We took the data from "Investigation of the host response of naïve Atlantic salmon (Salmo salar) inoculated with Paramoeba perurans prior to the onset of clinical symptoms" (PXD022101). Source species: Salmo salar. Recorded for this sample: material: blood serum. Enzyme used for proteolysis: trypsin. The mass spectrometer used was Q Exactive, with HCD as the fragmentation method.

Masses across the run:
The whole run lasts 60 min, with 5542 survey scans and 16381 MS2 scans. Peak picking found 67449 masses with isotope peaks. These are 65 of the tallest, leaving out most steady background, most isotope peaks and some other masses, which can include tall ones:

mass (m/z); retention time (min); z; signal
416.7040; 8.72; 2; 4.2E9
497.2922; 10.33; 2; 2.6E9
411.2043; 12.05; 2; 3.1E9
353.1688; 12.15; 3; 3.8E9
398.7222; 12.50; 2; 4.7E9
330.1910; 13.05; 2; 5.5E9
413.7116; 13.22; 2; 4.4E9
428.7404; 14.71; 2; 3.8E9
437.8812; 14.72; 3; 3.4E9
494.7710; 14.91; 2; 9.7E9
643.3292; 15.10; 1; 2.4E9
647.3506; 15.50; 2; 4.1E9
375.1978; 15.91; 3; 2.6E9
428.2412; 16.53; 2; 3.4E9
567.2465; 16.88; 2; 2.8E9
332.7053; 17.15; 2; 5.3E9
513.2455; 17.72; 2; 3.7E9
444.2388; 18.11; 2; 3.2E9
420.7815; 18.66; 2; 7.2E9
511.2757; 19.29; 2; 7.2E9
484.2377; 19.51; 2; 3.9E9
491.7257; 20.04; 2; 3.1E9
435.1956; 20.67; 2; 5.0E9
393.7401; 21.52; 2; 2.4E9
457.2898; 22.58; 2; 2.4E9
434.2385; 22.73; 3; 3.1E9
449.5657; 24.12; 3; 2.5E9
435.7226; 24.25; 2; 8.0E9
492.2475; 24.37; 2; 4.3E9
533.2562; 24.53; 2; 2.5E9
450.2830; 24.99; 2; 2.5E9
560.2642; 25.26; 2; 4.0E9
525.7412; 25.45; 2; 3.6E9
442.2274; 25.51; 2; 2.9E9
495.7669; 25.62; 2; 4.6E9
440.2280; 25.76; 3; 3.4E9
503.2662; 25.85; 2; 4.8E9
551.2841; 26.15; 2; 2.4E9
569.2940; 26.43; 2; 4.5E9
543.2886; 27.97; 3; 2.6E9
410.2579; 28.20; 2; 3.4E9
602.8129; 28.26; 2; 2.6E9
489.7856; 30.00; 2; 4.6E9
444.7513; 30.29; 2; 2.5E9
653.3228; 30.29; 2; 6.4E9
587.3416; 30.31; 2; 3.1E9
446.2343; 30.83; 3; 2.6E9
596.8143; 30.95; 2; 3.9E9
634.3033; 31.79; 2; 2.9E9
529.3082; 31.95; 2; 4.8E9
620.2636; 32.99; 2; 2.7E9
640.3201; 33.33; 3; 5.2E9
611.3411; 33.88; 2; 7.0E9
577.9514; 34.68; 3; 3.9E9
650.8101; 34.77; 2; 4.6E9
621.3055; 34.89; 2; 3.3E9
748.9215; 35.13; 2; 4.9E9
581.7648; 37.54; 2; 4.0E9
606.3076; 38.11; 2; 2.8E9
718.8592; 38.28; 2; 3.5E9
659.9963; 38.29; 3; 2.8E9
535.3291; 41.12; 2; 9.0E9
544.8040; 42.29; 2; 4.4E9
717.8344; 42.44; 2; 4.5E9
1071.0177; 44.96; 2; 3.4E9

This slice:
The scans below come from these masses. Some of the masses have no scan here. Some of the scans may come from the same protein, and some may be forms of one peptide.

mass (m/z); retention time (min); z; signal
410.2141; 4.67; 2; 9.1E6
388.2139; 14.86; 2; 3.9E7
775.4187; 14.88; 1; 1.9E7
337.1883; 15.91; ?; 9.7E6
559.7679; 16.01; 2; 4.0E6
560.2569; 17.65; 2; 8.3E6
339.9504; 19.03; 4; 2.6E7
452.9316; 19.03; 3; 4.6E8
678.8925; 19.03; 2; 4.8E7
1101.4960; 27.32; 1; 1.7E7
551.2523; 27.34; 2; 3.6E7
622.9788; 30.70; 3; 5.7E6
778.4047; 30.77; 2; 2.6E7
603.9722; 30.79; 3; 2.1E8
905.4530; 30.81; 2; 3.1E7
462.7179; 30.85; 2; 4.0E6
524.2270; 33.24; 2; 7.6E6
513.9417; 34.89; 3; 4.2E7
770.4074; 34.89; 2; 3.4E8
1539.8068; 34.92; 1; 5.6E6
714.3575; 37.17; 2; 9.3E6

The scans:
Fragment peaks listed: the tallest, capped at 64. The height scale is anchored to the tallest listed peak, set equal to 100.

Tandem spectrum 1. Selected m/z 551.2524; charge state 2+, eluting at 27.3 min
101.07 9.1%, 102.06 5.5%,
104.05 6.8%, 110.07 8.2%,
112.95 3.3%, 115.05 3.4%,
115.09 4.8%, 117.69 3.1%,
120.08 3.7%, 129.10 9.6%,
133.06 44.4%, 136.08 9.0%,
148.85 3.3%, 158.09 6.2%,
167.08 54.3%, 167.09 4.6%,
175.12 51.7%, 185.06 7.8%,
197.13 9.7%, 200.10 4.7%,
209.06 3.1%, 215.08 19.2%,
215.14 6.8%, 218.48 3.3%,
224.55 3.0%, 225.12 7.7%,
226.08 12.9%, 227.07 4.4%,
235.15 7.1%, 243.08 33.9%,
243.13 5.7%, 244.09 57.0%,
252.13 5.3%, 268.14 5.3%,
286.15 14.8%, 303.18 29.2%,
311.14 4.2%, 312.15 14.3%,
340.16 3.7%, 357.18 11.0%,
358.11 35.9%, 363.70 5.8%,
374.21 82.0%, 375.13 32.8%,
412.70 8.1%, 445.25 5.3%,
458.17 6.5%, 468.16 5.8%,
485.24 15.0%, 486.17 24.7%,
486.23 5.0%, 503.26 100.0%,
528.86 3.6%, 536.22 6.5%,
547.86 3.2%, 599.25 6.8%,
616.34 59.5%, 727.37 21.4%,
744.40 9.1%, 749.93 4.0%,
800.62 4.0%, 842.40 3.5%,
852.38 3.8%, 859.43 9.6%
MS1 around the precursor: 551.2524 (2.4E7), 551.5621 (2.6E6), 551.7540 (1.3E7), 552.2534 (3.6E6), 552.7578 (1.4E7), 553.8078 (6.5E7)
Fragment assignments: 175.12 (y1 +R), 303.18 (y2 +Q), 374.21 (y3 +A), 503.26 (y4 +E), 252.13 (y4 2+), 616.34 (y5 +L), 744.40 (y6 +Q), 859.43 (y7 +D), 243.08 (b2 +[Gln->pyro-Glu]-QM), 358.11 (b3 +D), 486.17 (b4 +Q), 599.25 (b5 +L), 158.09 (y1-NH3), 286.15 (y2-NH3), 357.18 (y3-NH3), 485.24 (y4-H2O), 486.23 (y4-NH3), 727.37 (y6-NH3), 363.70 (y6-H2O 2+), 842.40 (y7-NH3), 468.16 (b4-H2O), 215.08 (a2), 458.17 (a4), 200.10 (internal AQ), 215.14 (internal LE-CO), 225.12 (internal LE-H2O), 243.13 (internal LE), 244.09 (internal DQ), 375.13 (internal MDQ), 101.07 (imm(Q)), 102.06 (imm(E)), 104.05 (imm(M))
Putative IDs:
1. [Gln->pyro-Glu]-QMDQLEAQR (confident)

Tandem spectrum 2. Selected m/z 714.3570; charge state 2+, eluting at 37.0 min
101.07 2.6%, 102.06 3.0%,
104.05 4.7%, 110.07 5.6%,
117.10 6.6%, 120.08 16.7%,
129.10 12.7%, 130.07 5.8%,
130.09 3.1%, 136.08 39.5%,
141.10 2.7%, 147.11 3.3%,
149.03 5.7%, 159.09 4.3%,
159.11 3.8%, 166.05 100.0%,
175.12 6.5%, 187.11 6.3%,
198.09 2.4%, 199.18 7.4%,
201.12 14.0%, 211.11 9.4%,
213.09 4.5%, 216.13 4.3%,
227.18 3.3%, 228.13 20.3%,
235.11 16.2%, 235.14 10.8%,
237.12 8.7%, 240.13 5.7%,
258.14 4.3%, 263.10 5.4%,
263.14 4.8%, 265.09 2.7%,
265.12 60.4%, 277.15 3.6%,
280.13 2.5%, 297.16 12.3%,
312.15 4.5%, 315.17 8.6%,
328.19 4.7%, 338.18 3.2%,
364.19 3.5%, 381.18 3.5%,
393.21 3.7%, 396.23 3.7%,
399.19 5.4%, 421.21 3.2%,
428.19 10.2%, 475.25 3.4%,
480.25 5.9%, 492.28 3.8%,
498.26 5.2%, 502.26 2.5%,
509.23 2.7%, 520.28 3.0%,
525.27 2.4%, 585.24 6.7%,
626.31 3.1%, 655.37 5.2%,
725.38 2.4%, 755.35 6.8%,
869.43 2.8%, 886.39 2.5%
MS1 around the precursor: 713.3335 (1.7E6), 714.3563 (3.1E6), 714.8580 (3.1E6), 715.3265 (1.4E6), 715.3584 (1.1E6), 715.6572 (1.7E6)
Fragment assignments: 166.05 (y1 +M[Oxidation]), 265.12 (y2 +V), 428.19 (y3 +Y), 228.13 (b2 +VQ), 315.17 (b3 +S), 201.12 (y2-CH4SO), 364.19 (y3-CH4SO), 211.11 (b2-NH3), 297.16 (b3-H2O), 396.23 (b4-H2O), 525.27 (b5-H2O), 626.31 (b6-H2O), 869.43 (b9-H2O), 159.11 (internal SV-CO), 187.11 (internal SV), 235.14 (internal YV-CO), 240.13 (internal TVG-H2O), 258.14 (internal TVG), 263.14 (internal YV), 277.15 (internal LY), 421.21 (internal GSLY), 101.07 (imm(Q)), 102.06 (imm(E)), 104.05 (imm(M)), 136.08 (imm(Y))
Putative IDs:
1. VQSVETVGSLYVM[Oxidation] (leaning)

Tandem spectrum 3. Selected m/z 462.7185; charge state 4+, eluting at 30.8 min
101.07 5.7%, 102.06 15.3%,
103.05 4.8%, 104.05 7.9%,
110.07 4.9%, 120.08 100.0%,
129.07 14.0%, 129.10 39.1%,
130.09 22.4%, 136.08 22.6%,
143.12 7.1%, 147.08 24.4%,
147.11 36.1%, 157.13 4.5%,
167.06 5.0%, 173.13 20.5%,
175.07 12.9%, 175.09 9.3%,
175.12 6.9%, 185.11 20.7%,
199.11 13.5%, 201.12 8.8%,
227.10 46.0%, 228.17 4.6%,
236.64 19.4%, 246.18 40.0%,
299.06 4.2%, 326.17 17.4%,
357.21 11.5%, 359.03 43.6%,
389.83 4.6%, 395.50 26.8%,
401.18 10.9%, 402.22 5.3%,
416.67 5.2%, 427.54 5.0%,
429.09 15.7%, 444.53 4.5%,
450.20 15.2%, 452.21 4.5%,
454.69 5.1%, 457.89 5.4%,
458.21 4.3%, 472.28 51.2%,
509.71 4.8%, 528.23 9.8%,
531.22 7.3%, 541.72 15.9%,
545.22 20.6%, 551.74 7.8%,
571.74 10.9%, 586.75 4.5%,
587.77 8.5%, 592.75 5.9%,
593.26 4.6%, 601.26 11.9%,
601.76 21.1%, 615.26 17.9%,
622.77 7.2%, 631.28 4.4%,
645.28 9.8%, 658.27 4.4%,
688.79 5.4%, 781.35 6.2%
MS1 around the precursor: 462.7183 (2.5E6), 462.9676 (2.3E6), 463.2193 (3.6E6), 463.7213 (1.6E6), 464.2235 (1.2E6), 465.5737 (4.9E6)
Fragment assignments: 147.11 (y1 +K), 246.18 (y2 +V), 472.28 (y4 +PE), 236.64 (y4 2+), 175.07 (b2 +SS), 541.72 (b10 2+), 615.26 (b11 2+ +F), 688.79 (b12 2+ +F), 129.10 (y1-H2O), 130.09 (y1-NH3), 228.17 (y2-H2O), 357.21 (y3-H2O), 147.08 (a2), 458.21 (p-H2O 4+), 326.17 (internal PEV), 101.07 (imm(Q)), 102.06 (imm(E)), 120.08 (imm(F))
Putative IDs:
1. SSLAGEQKQDFFPEVK, carrying a calcium ion in place of two protons (+37.947 Da) at an undetermined site (tentative)

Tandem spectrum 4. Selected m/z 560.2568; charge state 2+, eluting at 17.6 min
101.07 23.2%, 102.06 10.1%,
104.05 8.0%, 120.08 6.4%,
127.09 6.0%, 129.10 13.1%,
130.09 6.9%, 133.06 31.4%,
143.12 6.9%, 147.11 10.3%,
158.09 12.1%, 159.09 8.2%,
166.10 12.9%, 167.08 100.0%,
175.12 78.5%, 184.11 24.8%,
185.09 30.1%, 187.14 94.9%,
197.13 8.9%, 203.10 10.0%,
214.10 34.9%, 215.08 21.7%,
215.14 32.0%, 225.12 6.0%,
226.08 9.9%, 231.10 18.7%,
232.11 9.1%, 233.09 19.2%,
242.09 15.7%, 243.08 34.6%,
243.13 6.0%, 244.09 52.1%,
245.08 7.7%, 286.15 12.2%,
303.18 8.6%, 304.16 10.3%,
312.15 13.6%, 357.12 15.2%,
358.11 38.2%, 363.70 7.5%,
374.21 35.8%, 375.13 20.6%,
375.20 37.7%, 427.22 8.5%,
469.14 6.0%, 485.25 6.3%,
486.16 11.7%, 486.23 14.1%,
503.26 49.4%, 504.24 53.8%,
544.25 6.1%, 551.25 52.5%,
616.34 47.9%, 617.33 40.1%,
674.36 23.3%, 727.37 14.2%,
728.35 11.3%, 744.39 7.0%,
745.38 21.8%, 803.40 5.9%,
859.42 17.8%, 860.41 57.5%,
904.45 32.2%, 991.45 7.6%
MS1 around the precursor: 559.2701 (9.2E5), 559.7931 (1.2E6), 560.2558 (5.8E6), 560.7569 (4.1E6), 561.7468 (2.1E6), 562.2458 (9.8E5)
Compared with scan 1, the neutral mass is about 18.01 Da heavier. Shared peaks include that scan's y1, y2, y3, y4 and y5.
Fragment assignments: 175.12 (y1 +R), 303.18 (y2 +Q), 374.21 (y3 +A), 503.26 (y4 +E), 616.34 (y5 +L), 745.38 (y6 +Q[Deamidated]), 860.41 (y7 +D), 991.45 (y8 +M), 375.13 (b3 +QMD), 158.09 (y1-NH3), 286.15 (y2-NH3), 485.25 (y4-H2O), 486.23 (y4-NH3), 727.37 (y6-H2O), 728.35 (y6-NH3), 242.09 (b2-H2O), 243.08 (b2-NH3), 357.12 (b3-H2O), 358.11 (b3-NH3), 486.16 (b4-H2O), 101.07 (a1), 232.11 (a2), 551.25 (p-H2O 2+), 215.14 (internal Q[Deamidated]L-CO), 243.13 (internal Q[Deamidated]L), 245.08 (internal DQ[Deamidated]), 102.06 (imm(E)), 104.05 (imm(M))
Putative IDs:
1. QMDQ[Deamidated]LEAQR (fairly confident)
2. QMDQLEAQ[Deamidated]R (doubtful)

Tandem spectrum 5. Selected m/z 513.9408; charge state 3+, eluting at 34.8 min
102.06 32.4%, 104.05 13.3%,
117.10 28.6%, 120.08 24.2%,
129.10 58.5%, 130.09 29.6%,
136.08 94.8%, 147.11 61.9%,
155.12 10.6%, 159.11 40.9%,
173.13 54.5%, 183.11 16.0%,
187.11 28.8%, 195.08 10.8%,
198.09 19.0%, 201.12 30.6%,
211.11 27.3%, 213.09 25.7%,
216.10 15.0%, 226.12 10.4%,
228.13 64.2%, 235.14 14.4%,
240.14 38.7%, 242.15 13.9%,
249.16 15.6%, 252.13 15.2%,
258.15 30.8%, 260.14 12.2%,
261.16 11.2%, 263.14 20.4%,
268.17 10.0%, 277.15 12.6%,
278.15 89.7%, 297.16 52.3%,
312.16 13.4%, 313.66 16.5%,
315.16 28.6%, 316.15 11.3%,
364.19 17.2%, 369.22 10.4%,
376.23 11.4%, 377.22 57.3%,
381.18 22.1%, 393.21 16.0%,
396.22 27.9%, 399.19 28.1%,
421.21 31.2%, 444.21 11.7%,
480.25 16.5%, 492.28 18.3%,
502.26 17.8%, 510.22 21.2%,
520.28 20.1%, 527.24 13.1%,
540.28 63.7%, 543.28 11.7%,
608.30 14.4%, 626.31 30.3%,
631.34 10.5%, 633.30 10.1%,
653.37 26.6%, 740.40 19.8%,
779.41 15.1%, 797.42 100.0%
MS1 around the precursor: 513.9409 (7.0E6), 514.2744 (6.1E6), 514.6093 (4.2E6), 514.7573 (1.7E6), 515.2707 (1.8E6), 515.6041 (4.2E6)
Fragment assignments: 147.11 (y1 +K), 278.15 (y2 +M), 377.22 (y3 +V), 540.28 (y4 +Y), 653.37 (y5 +L), 740.40 (y6 +S), 797.42 (y7 +G), 228.13 (b2 +VQ), 315.16 (b3 +S), 543.28 (b5 +VE), 129.10 (y1-H2O), 130.09 (y1-NH3), 260.14 (y2-H2O), 779.41 (y7-H2O), 211.11 (b2-NH3), 297.16 (b3-H2O), 396.22 (b4-H2O), 626.31 (b6-H2O), 159.11 (internal SV-CO), 173.13 (internal TV-CO), 183.11 (internal TV-H2O), 187.11 (internal SV), 198.09 (internal QS-H2O), 201.12 (internal TV), 216.10 (internal QS), 235.14 (internal YV-CO), 240.14 (internal TVG-H2O), 249.16 (internal LY-CO), 258.15 (internal TVG), 263.14 (internal YV), 277.15 (internal LY), 316.15 (internal SVE), 364.19 (internal SLY), 376.23 (internal LYV), 421.21 (internal GSLY), 444.21 (internal QSVE), 102.06 (imm(E)), 104.05 (imm(M)), 136.08 (imm(Y))
Putative IDs:
1. VQSVETVGSLYVMK (confident)

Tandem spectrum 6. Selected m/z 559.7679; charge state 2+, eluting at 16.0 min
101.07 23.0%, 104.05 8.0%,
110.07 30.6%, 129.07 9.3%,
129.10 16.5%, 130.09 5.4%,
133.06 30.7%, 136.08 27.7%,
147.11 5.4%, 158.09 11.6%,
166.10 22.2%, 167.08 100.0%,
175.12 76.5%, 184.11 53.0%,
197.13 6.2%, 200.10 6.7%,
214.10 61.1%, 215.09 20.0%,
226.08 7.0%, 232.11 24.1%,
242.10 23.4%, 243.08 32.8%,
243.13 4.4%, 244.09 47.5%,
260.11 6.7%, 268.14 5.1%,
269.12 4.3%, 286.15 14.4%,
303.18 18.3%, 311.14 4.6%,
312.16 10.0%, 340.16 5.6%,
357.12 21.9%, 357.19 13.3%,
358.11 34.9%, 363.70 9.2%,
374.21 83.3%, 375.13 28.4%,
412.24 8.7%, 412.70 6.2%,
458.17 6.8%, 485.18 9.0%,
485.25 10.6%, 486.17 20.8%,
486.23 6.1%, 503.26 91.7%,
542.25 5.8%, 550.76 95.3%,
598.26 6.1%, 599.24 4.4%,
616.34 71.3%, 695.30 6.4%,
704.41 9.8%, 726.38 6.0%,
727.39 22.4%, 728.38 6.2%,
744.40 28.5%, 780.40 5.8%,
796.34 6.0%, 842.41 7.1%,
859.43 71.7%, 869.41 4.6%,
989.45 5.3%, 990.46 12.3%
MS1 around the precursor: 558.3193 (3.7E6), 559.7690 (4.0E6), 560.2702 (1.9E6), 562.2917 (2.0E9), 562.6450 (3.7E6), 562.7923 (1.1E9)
Compared with scan 4, the neutral mass is about 0.98 Da lighter. The peaks in common include that scan's b3, y1, y2, y3, y4 and y5. Shifted by that mass: that scan's y6 to 744.40, y7 to 859.43.
Fragment assignments: 175.12 (y1 +R), 303.18 (y2 +Q), 374.21 (y3 +A), 503.26 (y4 +E), 616.34 (y5 +L), 744.40 (y6 +Q), 859.43 (y7 +D), 260.11 (b2 +QM), 375.13 (b3 +D), 158.09 (y1-NH3), 286.15 (y2-NH3), 357.19 (y3-NH3), 485.25 (y4-H2O), 486.23 (y4-NH3), 363.70 (y6-H2O 2+), 842.41 (y7-NH3), 242.10 (b2-H2O), 243.08 (b2-NH3), 357.12 (b3-H2O), 358.11 (b3-NH3), 485.18 (b4-H2O), 486.17 (b4-NH3), 598.26 (b5-H2O), 101.07 (a1), 232.11 (a2), 550.76 (p-H2O 2+), 200.10 (internal AQ), 243.13 (internal LE), 244.09 (internal DQ), 104.05 (imm(M))
Putative IDs:
1. QMDQLEAQR (confident)

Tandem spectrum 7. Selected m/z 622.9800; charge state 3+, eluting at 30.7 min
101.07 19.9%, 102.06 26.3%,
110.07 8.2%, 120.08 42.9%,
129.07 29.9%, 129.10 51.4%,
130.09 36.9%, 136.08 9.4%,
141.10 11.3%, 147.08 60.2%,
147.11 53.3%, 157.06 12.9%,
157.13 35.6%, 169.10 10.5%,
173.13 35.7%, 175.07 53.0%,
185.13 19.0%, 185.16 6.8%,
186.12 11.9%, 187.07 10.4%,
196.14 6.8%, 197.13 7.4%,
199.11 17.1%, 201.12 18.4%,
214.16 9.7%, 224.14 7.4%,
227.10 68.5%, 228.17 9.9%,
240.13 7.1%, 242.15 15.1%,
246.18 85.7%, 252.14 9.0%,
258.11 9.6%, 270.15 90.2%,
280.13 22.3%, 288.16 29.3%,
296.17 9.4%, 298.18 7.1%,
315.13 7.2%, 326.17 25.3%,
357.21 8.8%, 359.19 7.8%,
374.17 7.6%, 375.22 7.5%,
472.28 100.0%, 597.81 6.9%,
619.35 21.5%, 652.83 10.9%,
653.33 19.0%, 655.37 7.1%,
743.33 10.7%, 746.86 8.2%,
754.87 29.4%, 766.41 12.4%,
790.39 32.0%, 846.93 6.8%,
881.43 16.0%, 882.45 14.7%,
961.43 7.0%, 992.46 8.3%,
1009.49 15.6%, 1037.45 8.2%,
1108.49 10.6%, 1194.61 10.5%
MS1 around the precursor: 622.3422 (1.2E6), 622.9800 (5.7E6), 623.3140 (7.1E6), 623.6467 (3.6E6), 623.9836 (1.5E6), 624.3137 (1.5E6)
Fragment assignments: 147.11 (y1 +K), 246.18 (y2 +V), 375.22 (y3 +E), 472.28 (y4 +P), 619.35 (y5 +F), 766.41 (y6 +F), 881.43 (y7 +D), 1009.49 (y8 +Q), 1194.61 (y9 +K[Carbamidomethyl]), 597.81 (y9 2+), 754.87 (y12 2+ +GEQ), 790.39 (y13 2+ +A), 846.93 (y14 2+ +L), 175.07 (b2 +SS), 288.16 (b3 +L), 359.19 (b4 +A), 746.86 (b13 2+), 129.10 (y1-H2O), 130.09 (y1-NH3), 228.17 (y2-H2O), 357.21 (y3-H2O), 992.46 (y8-NH3), 652.83 (y10-H2O 2+), 653.33 (y10-NH3 2+), 157.06 (b2-H2O), 270.15 (b3-H2O), 147.08 (a2), 129.07 (internal AG), 157.13 (internal LA-CO), 173.13 (internal SL-CO), 185.13 (internal LA), 187.07 (internal GE), 199.11 (internal PE-CO), 201.12 (internal SL), 227.10 (internal PE), 242.15 (internal LAG), 258.11 (internal EQ), 315.13 (internal GEQ), 326.17 (internal PEV), 374.17 (internal FPE), 101.07 (imm(Q)), 102.06 (imm(E)), 120.08 (imm(F))
Putative IDs:
1. SSLAGEQK[Carbamidomethyl]QDFFPEVK (fairly confident)

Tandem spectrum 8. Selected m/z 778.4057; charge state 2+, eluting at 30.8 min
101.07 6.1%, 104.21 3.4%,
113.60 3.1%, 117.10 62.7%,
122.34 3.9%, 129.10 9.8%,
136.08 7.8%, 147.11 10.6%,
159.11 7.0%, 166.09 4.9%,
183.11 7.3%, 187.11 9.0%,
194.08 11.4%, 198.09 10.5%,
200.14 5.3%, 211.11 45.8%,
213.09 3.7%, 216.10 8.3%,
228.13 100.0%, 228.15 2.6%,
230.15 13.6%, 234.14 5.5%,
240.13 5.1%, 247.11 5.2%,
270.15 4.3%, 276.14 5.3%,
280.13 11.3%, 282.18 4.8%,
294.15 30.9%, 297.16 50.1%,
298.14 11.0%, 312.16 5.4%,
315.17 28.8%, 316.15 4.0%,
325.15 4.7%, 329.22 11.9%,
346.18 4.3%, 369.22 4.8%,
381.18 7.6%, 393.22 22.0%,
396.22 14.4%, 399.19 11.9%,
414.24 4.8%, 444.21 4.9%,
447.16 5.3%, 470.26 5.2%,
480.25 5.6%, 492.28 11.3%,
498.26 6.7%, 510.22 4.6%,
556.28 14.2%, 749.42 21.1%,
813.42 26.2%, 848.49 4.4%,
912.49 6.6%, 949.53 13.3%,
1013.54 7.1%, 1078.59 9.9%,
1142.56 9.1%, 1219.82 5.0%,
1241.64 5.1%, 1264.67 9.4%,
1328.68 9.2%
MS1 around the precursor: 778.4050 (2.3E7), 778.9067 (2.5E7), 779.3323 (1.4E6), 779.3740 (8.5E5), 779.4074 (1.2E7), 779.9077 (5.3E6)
Against scan 5, this peptide measures about 16.00 Da heavier. Shared peaks include that scan's b2, b3 and y1. Shifted by that mass: scan 5's y2 to 294.15, y3 to 393.22, y4 to 556.28, y7 to 813.42.
Fragment assignments: 147.11 (y1 +K), 294.15 (y2 +M[Oxidation]), 393.22 (y3 +V), 556.28 (y4 +Y), 813.42 (y7 +GSL), 912.49 (y8 +V), 1013.54 (y9 +T), 1241.64 (y11 +VE), 1328.68 (y12 +S), 228.13 (b2 +VQ), 315.17 (b3 +S), 414.24 (b4 +V), 129.10 (y1-H2O), 230.15 (y2-CH4SO), 276.14 (y2-H2O), 329.22 (y3-CH4SO), 492.28 (y4-CH4SO), 749.42 (y7-CH4SO), 848.49 (y8-CH4SO), 949.53 (y9-CH4SO), 1078.59 (y10-CH4SO), 211.11 (b2-NH3), 297.16 (b3-H2O), 298.14 (b3-NH3), 396.22 (b4-H2O), 200.14 (a2), 159.11 (internal SV-CO), 187.11 (internal SV), 198.09 (internal QS-H2O), 216.10 (internal QS), 247.11 (internal VM[Oxidation]), 316.15 (internal SVE), 444.21 (internal QSVE), 101.07 (imm(Q)), 136.08 (imm(Y))
Putative IDs:
1. VQSVETVGSLYVM[Oxidation]K (confident)

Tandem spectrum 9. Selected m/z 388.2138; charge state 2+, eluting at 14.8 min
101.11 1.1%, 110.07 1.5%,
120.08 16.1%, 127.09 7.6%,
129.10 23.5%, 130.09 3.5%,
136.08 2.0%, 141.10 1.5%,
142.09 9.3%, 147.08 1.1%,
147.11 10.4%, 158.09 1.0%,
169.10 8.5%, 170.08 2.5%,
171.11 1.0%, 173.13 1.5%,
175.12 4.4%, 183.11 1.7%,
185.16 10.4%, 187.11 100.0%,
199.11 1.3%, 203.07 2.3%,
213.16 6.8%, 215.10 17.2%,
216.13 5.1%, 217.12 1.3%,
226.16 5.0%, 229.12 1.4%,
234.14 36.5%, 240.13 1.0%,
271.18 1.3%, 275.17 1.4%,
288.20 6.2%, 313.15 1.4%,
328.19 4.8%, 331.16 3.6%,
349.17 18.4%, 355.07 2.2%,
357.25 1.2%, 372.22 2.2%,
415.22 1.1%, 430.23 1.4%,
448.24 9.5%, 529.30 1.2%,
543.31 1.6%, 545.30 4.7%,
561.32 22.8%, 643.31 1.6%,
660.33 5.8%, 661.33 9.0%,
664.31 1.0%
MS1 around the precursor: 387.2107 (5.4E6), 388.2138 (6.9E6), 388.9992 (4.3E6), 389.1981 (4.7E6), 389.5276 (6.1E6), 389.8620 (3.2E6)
Fragment assignments: 147.11 (y1 +K), 234.14 (y2 +S), 349.17 (y3 +D), 448.24 (y4 +V), 561.32 (y5 +L), 215.10 (b2 +DV), 328.19 (b3 +L), 129.10 (y1-H2O), 130.09 (y1-NH3), 216.13 (y2-H2O), 217.12 (y2-NH3), 331.16 (y3-H2O), 430.23 (y4-H2O), 543.31 (y5-H2O), 187.11 (a2), 185.16 (internal VL-CO), 203.07 (internal DS), 213.16 (internal VL), 415.22 (internal LVDS), 101.11 (imm(K))
Putative IDs:
1. DVLVDSK (confident)

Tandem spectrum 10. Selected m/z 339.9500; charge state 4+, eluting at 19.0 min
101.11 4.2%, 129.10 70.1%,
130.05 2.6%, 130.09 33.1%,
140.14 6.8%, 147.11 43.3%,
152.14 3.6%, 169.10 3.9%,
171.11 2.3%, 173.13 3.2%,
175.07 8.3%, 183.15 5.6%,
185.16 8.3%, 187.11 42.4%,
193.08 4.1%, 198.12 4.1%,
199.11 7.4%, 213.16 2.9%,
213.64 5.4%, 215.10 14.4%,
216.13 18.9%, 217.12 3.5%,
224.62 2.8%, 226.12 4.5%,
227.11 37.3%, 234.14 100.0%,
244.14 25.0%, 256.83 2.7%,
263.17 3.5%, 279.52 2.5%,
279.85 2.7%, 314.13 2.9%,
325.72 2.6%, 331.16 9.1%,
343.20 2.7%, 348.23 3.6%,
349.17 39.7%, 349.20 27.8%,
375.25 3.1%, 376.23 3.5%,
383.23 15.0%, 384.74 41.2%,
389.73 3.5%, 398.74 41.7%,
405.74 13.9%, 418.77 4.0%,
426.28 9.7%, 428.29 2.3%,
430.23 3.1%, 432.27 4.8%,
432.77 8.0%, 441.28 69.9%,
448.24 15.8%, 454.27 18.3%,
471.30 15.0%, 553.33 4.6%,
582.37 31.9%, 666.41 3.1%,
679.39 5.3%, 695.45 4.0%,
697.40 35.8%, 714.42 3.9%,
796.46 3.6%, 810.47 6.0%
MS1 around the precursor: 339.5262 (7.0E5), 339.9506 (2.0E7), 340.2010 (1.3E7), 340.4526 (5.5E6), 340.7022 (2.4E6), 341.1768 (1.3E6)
Against scan 9, this peptide measures about 581.36 Da heavier. Recurring here: scan 9's y1, y2, y3 and y4. Moved by the same mass: scan 9's b2 to 796.46 (b7 here).
Fragment assignments: 147.11 (y1 +K), 234.14 (y2 +S), 349.17 (y3 +D), 448.24 (y4 +V), 224.62 (y4 2+), 244.14 (b2 +SR), 454.27 (b4 +PL), 582.37 (b5 +K), 697.40 (b6 +D), 349.20 (b6 2+), 796.46 (b7 +V), 398.74 (b7 2+), 129.10 (y1-H2O), 130.09 (y1-NH3), 216.13 (y2-H2O), 217.12 (y2-NH3), 331.16 (y3-H2O), 430.23 (y4-H2O), 227.11 (b2-NH3), 679.39 (b6-H2O), 389.73 (b7-H2O 2+), 426.28 (a4), 185.16 (internal VL-CO), 187.11 (internal DV-CO), 213.16 (internal VL), 215.10 (internal DV), 343.20 (internal KDV), 553.33 (internal PLKDV), 666.41 (internal PLKDVL), 101.11 (imm(K))
Putative IDs:
1. SRPLKDVLVDSK (confident)

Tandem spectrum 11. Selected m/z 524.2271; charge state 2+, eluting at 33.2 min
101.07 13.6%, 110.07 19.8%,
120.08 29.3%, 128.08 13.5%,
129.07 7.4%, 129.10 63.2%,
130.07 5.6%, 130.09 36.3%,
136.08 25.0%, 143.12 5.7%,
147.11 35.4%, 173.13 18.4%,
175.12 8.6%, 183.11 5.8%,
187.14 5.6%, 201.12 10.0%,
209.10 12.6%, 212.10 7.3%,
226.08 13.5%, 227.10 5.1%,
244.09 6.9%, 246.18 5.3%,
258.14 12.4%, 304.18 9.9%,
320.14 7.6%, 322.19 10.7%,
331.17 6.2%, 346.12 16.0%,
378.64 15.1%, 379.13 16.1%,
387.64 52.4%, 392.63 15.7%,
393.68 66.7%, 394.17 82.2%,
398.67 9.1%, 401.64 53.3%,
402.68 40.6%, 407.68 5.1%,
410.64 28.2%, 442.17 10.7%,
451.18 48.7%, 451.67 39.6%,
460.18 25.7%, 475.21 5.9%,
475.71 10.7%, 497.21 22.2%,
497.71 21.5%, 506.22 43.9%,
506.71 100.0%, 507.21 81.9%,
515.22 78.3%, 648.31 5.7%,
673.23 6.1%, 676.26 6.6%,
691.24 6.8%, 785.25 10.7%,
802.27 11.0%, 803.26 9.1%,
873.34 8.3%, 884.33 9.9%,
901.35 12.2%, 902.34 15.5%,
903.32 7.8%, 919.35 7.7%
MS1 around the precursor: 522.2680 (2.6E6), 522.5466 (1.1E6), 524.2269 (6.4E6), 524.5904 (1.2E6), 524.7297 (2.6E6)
Fragment assignments: nothing assigned
Putative IDs: unknown

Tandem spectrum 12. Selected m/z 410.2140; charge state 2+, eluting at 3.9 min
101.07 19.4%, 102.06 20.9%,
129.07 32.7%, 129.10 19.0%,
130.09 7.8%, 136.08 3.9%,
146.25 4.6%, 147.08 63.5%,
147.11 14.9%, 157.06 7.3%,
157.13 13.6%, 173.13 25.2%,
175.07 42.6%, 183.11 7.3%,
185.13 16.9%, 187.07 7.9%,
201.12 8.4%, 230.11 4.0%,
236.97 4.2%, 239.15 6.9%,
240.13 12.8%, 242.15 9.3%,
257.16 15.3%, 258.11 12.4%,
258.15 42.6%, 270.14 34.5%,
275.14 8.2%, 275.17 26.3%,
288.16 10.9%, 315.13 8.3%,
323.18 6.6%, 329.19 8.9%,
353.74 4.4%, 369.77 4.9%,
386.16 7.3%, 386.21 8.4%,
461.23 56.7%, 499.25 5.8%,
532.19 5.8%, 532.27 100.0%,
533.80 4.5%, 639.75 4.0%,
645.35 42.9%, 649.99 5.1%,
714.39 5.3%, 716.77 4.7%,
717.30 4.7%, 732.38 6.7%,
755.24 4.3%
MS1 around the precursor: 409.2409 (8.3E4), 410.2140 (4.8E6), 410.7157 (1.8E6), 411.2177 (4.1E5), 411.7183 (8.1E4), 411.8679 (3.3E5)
Against scan 7, the neutral mass is about 1047.50 Da lighter. Recurring here: scan 7's b2, b3 and y1. Moved by the same mass, divided by the ion's charge: scan 7's y14 2+ to 323.18 (y6 2+ here).
Fragment assignments: 147.11 (y1 +K), 275.17 (y2 +Q), 461.23 (y4 +GE), 532.27 (y5 +A), 645.35 (y6 +L), 323.18 (y6 2+), 175.07 (b2 +SS), 288.16 (b3 +L), 129.10 (y1-H2O), 130.09 (y1-NH3), 257.16 (y2-H2O), 258.15 (y2-NH3), 157.06 (b2-H2O), 270.14 (b3-H2O), 147.08 (a2), 129.07 (internal AG), 157.13 (internal LA-CO), 173.13 (internal SL-CO), 183.11 (internal SL-H2O), 185.13 (internal LA), 187.07 (internal GE), 201.12 (internal SL), 230.11 (internal EQ-CO), 242.15 (internal LAG), 258.11 (internal EQ), 315.13 (internal GEQ), 101.07 (imm(Q)), 102.06 (imm(E))
Putative IDs:
1. SSLAGEQK (confident)

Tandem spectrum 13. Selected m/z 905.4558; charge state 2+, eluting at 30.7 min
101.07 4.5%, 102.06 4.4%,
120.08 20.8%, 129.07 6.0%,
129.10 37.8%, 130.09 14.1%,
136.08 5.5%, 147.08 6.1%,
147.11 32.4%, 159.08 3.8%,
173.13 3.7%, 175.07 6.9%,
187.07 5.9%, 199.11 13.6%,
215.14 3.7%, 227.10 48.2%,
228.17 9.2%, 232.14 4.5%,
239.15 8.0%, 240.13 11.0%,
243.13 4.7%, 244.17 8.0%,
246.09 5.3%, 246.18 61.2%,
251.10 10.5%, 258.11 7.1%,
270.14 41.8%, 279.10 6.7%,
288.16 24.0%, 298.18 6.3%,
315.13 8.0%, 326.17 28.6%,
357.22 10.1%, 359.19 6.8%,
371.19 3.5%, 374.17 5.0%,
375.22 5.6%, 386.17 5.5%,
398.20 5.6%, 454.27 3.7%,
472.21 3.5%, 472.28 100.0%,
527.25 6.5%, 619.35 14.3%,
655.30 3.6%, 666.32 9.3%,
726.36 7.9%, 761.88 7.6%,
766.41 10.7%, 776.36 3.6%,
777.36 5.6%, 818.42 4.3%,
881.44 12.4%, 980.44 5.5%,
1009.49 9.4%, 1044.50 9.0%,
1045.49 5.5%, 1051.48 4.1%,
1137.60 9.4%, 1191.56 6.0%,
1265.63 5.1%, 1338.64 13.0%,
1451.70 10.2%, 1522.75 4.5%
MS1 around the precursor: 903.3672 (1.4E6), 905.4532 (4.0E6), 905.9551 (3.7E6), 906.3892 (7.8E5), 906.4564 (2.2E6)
Relative to scan 7, the neutral mass is about 57.02 Da lighter. Recurring here: that scan's y1, y2, y3, y4, y5, y6, y7 and y8. Moved by the same mass, divided by the ion's charge: scan 7's y9 to 1137.60, y12 2+ to 726.36, y13 2+ to 761.88, y14 2+ to 818.42.
Fragment assignments: 147.11 (y1 +K), 246.18 (y2 +V), 375.22 (y3 +E), 472.28 (y4 +P), 619.35 (y5 +F), 766.41 (y6 +F), 881.44 (y7 +D), 1009.49 (y8 +Q), 1137.60 (y9 +K), 1451.70 (y12 +GEQ), 726.36 (y12 2+), 1522.75 (y13 +A), 761.88 (y13 2+), 818.42 (y14 2+ +L), 175.07 (b2 +SS), 288.16 (b3 +L), 359.19 (b4 +A), 1044.50 (b10), 1191.56 (b11 +F), 1338.64 (b12 +F), 129.10 (y1-H2O), 130.09 (y1-NH3), 228.17 (y2-H2O), 357.22 (y3-H2O), 454.27 (y4-H2O), 270.14 (b3-H2O), 398.20 (b5-H2O), 527.25 (b6-H2O), 655.30 (b7-H2O), 147.08 (a2), 129.07 (internal AG), 159.08 (internal GE-CO), 187.07 (internal GE), 199.11 (internal PE-CO), 227.10 (internal PE), 258.11 (internal EQ), 315.13 (internal GEQ), 326.17 (internal PEV), 371.19 (internal LAGE), 374.17 (internal FPE), 386.17 (internal AGEQ), 101.07 (imm(Q)), 102.06 (imm(E)), 120.08 (imm(F))
Putative IDs:
1. SSLAGEQKQDFFPEVK (confident)

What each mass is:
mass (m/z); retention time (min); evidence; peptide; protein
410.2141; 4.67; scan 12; SSLAGEQK; Fibrinogen alpha chain (A0A1S3N9Y0)
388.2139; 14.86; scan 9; DVLVDSK; Fibrinogen alpha chain (A0A1S3N9Y0)
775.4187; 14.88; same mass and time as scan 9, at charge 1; DVLVDSK; Fibrinogen alpha chain (A0A1S3N9Y0)
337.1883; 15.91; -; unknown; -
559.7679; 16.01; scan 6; QMDQLEAQR; Fibrinogen alpha chain (A0A1S3N9Y0)
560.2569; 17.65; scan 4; QMDQ[Deamidated]LEAQR (site uncertain); Fibrinogen alpha chain (A0A1S3N9Y0)
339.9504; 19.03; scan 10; SRPLKDVLVDSK; Fibrinogen alpha chain (A0A1S3N9Y0)
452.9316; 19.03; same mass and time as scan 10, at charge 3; SRPLKDVLVDSK; Fibrinogen alpha chain (A0A1S3N9Y0)
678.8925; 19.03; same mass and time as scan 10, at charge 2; SRPLKDVLVDSK; Fibrinogen alpha chain (A0A1S3N9Y0)
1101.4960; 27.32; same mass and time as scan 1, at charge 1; [Gln->pyro-Glu]-QMDQLEAQR; Fibrinogen alpha chain (A0A1S3N9Y0)
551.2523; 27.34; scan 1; [Gln->pyro-Glu]-QMDQLEAQR; Fibrinogen alpha chain (A0A1S3N9Y0)
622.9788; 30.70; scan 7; SSLAGEQK[Carbamidomethyl]QDFFPEVK; Fibrinogen alpha chain (A0A1S3N9Y0)
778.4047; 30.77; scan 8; VQSVETVGSLYVM[Oxidation]K; Fibrinogen alpha chain (A0A1S3N9Y0)
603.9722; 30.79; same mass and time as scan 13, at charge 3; SSLAGEQKQDFFPEVK; Fibrinogen alpha chain (A0A1S3N9Y0)
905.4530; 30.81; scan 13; SSLAGEQKQDFFPEVK; Fibrinogen alpha chain (A0A1S3N9Y0)
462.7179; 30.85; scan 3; SSLAGEQKQDFFPEVK + a calcium ion in place of two protons (+37.947 Da) (site open) (only a guess); Fibrinogen alpha chain (A0A1S3N9Y0), if the peptide is right
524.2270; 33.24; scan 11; unknown; -
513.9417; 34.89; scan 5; VQSVETVGSLYVMK; Fibrinogen alpha chain (A0A1S3N9Y0)
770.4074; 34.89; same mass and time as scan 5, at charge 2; VQSVETVGSLYVMK; Fibrinogen alpha chain (A0A1S3N9Y0)
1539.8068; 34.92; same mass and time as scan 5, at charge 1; VQSVETVGSLYVMK; Fibrinogen alpha chain (A0A1S3N9Y0)
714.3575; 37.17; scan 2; VQSVETVGSLYVM[Oxidation] (uncertain); Fibrinogen alpha chain (A0A1S3N9Y0), if the peptide is right

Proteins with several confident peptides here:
- Scans 1, 4, 5, 6, 7, 8, 9, 10, 12 and 13: 6 peptides of Fibrinogen alpha chain (LOC106578169, A0A1S3N9Y0). These scans cover residues 200-234 and 237-252 of its 503 residues. Scans 2 and 3 may belong here too.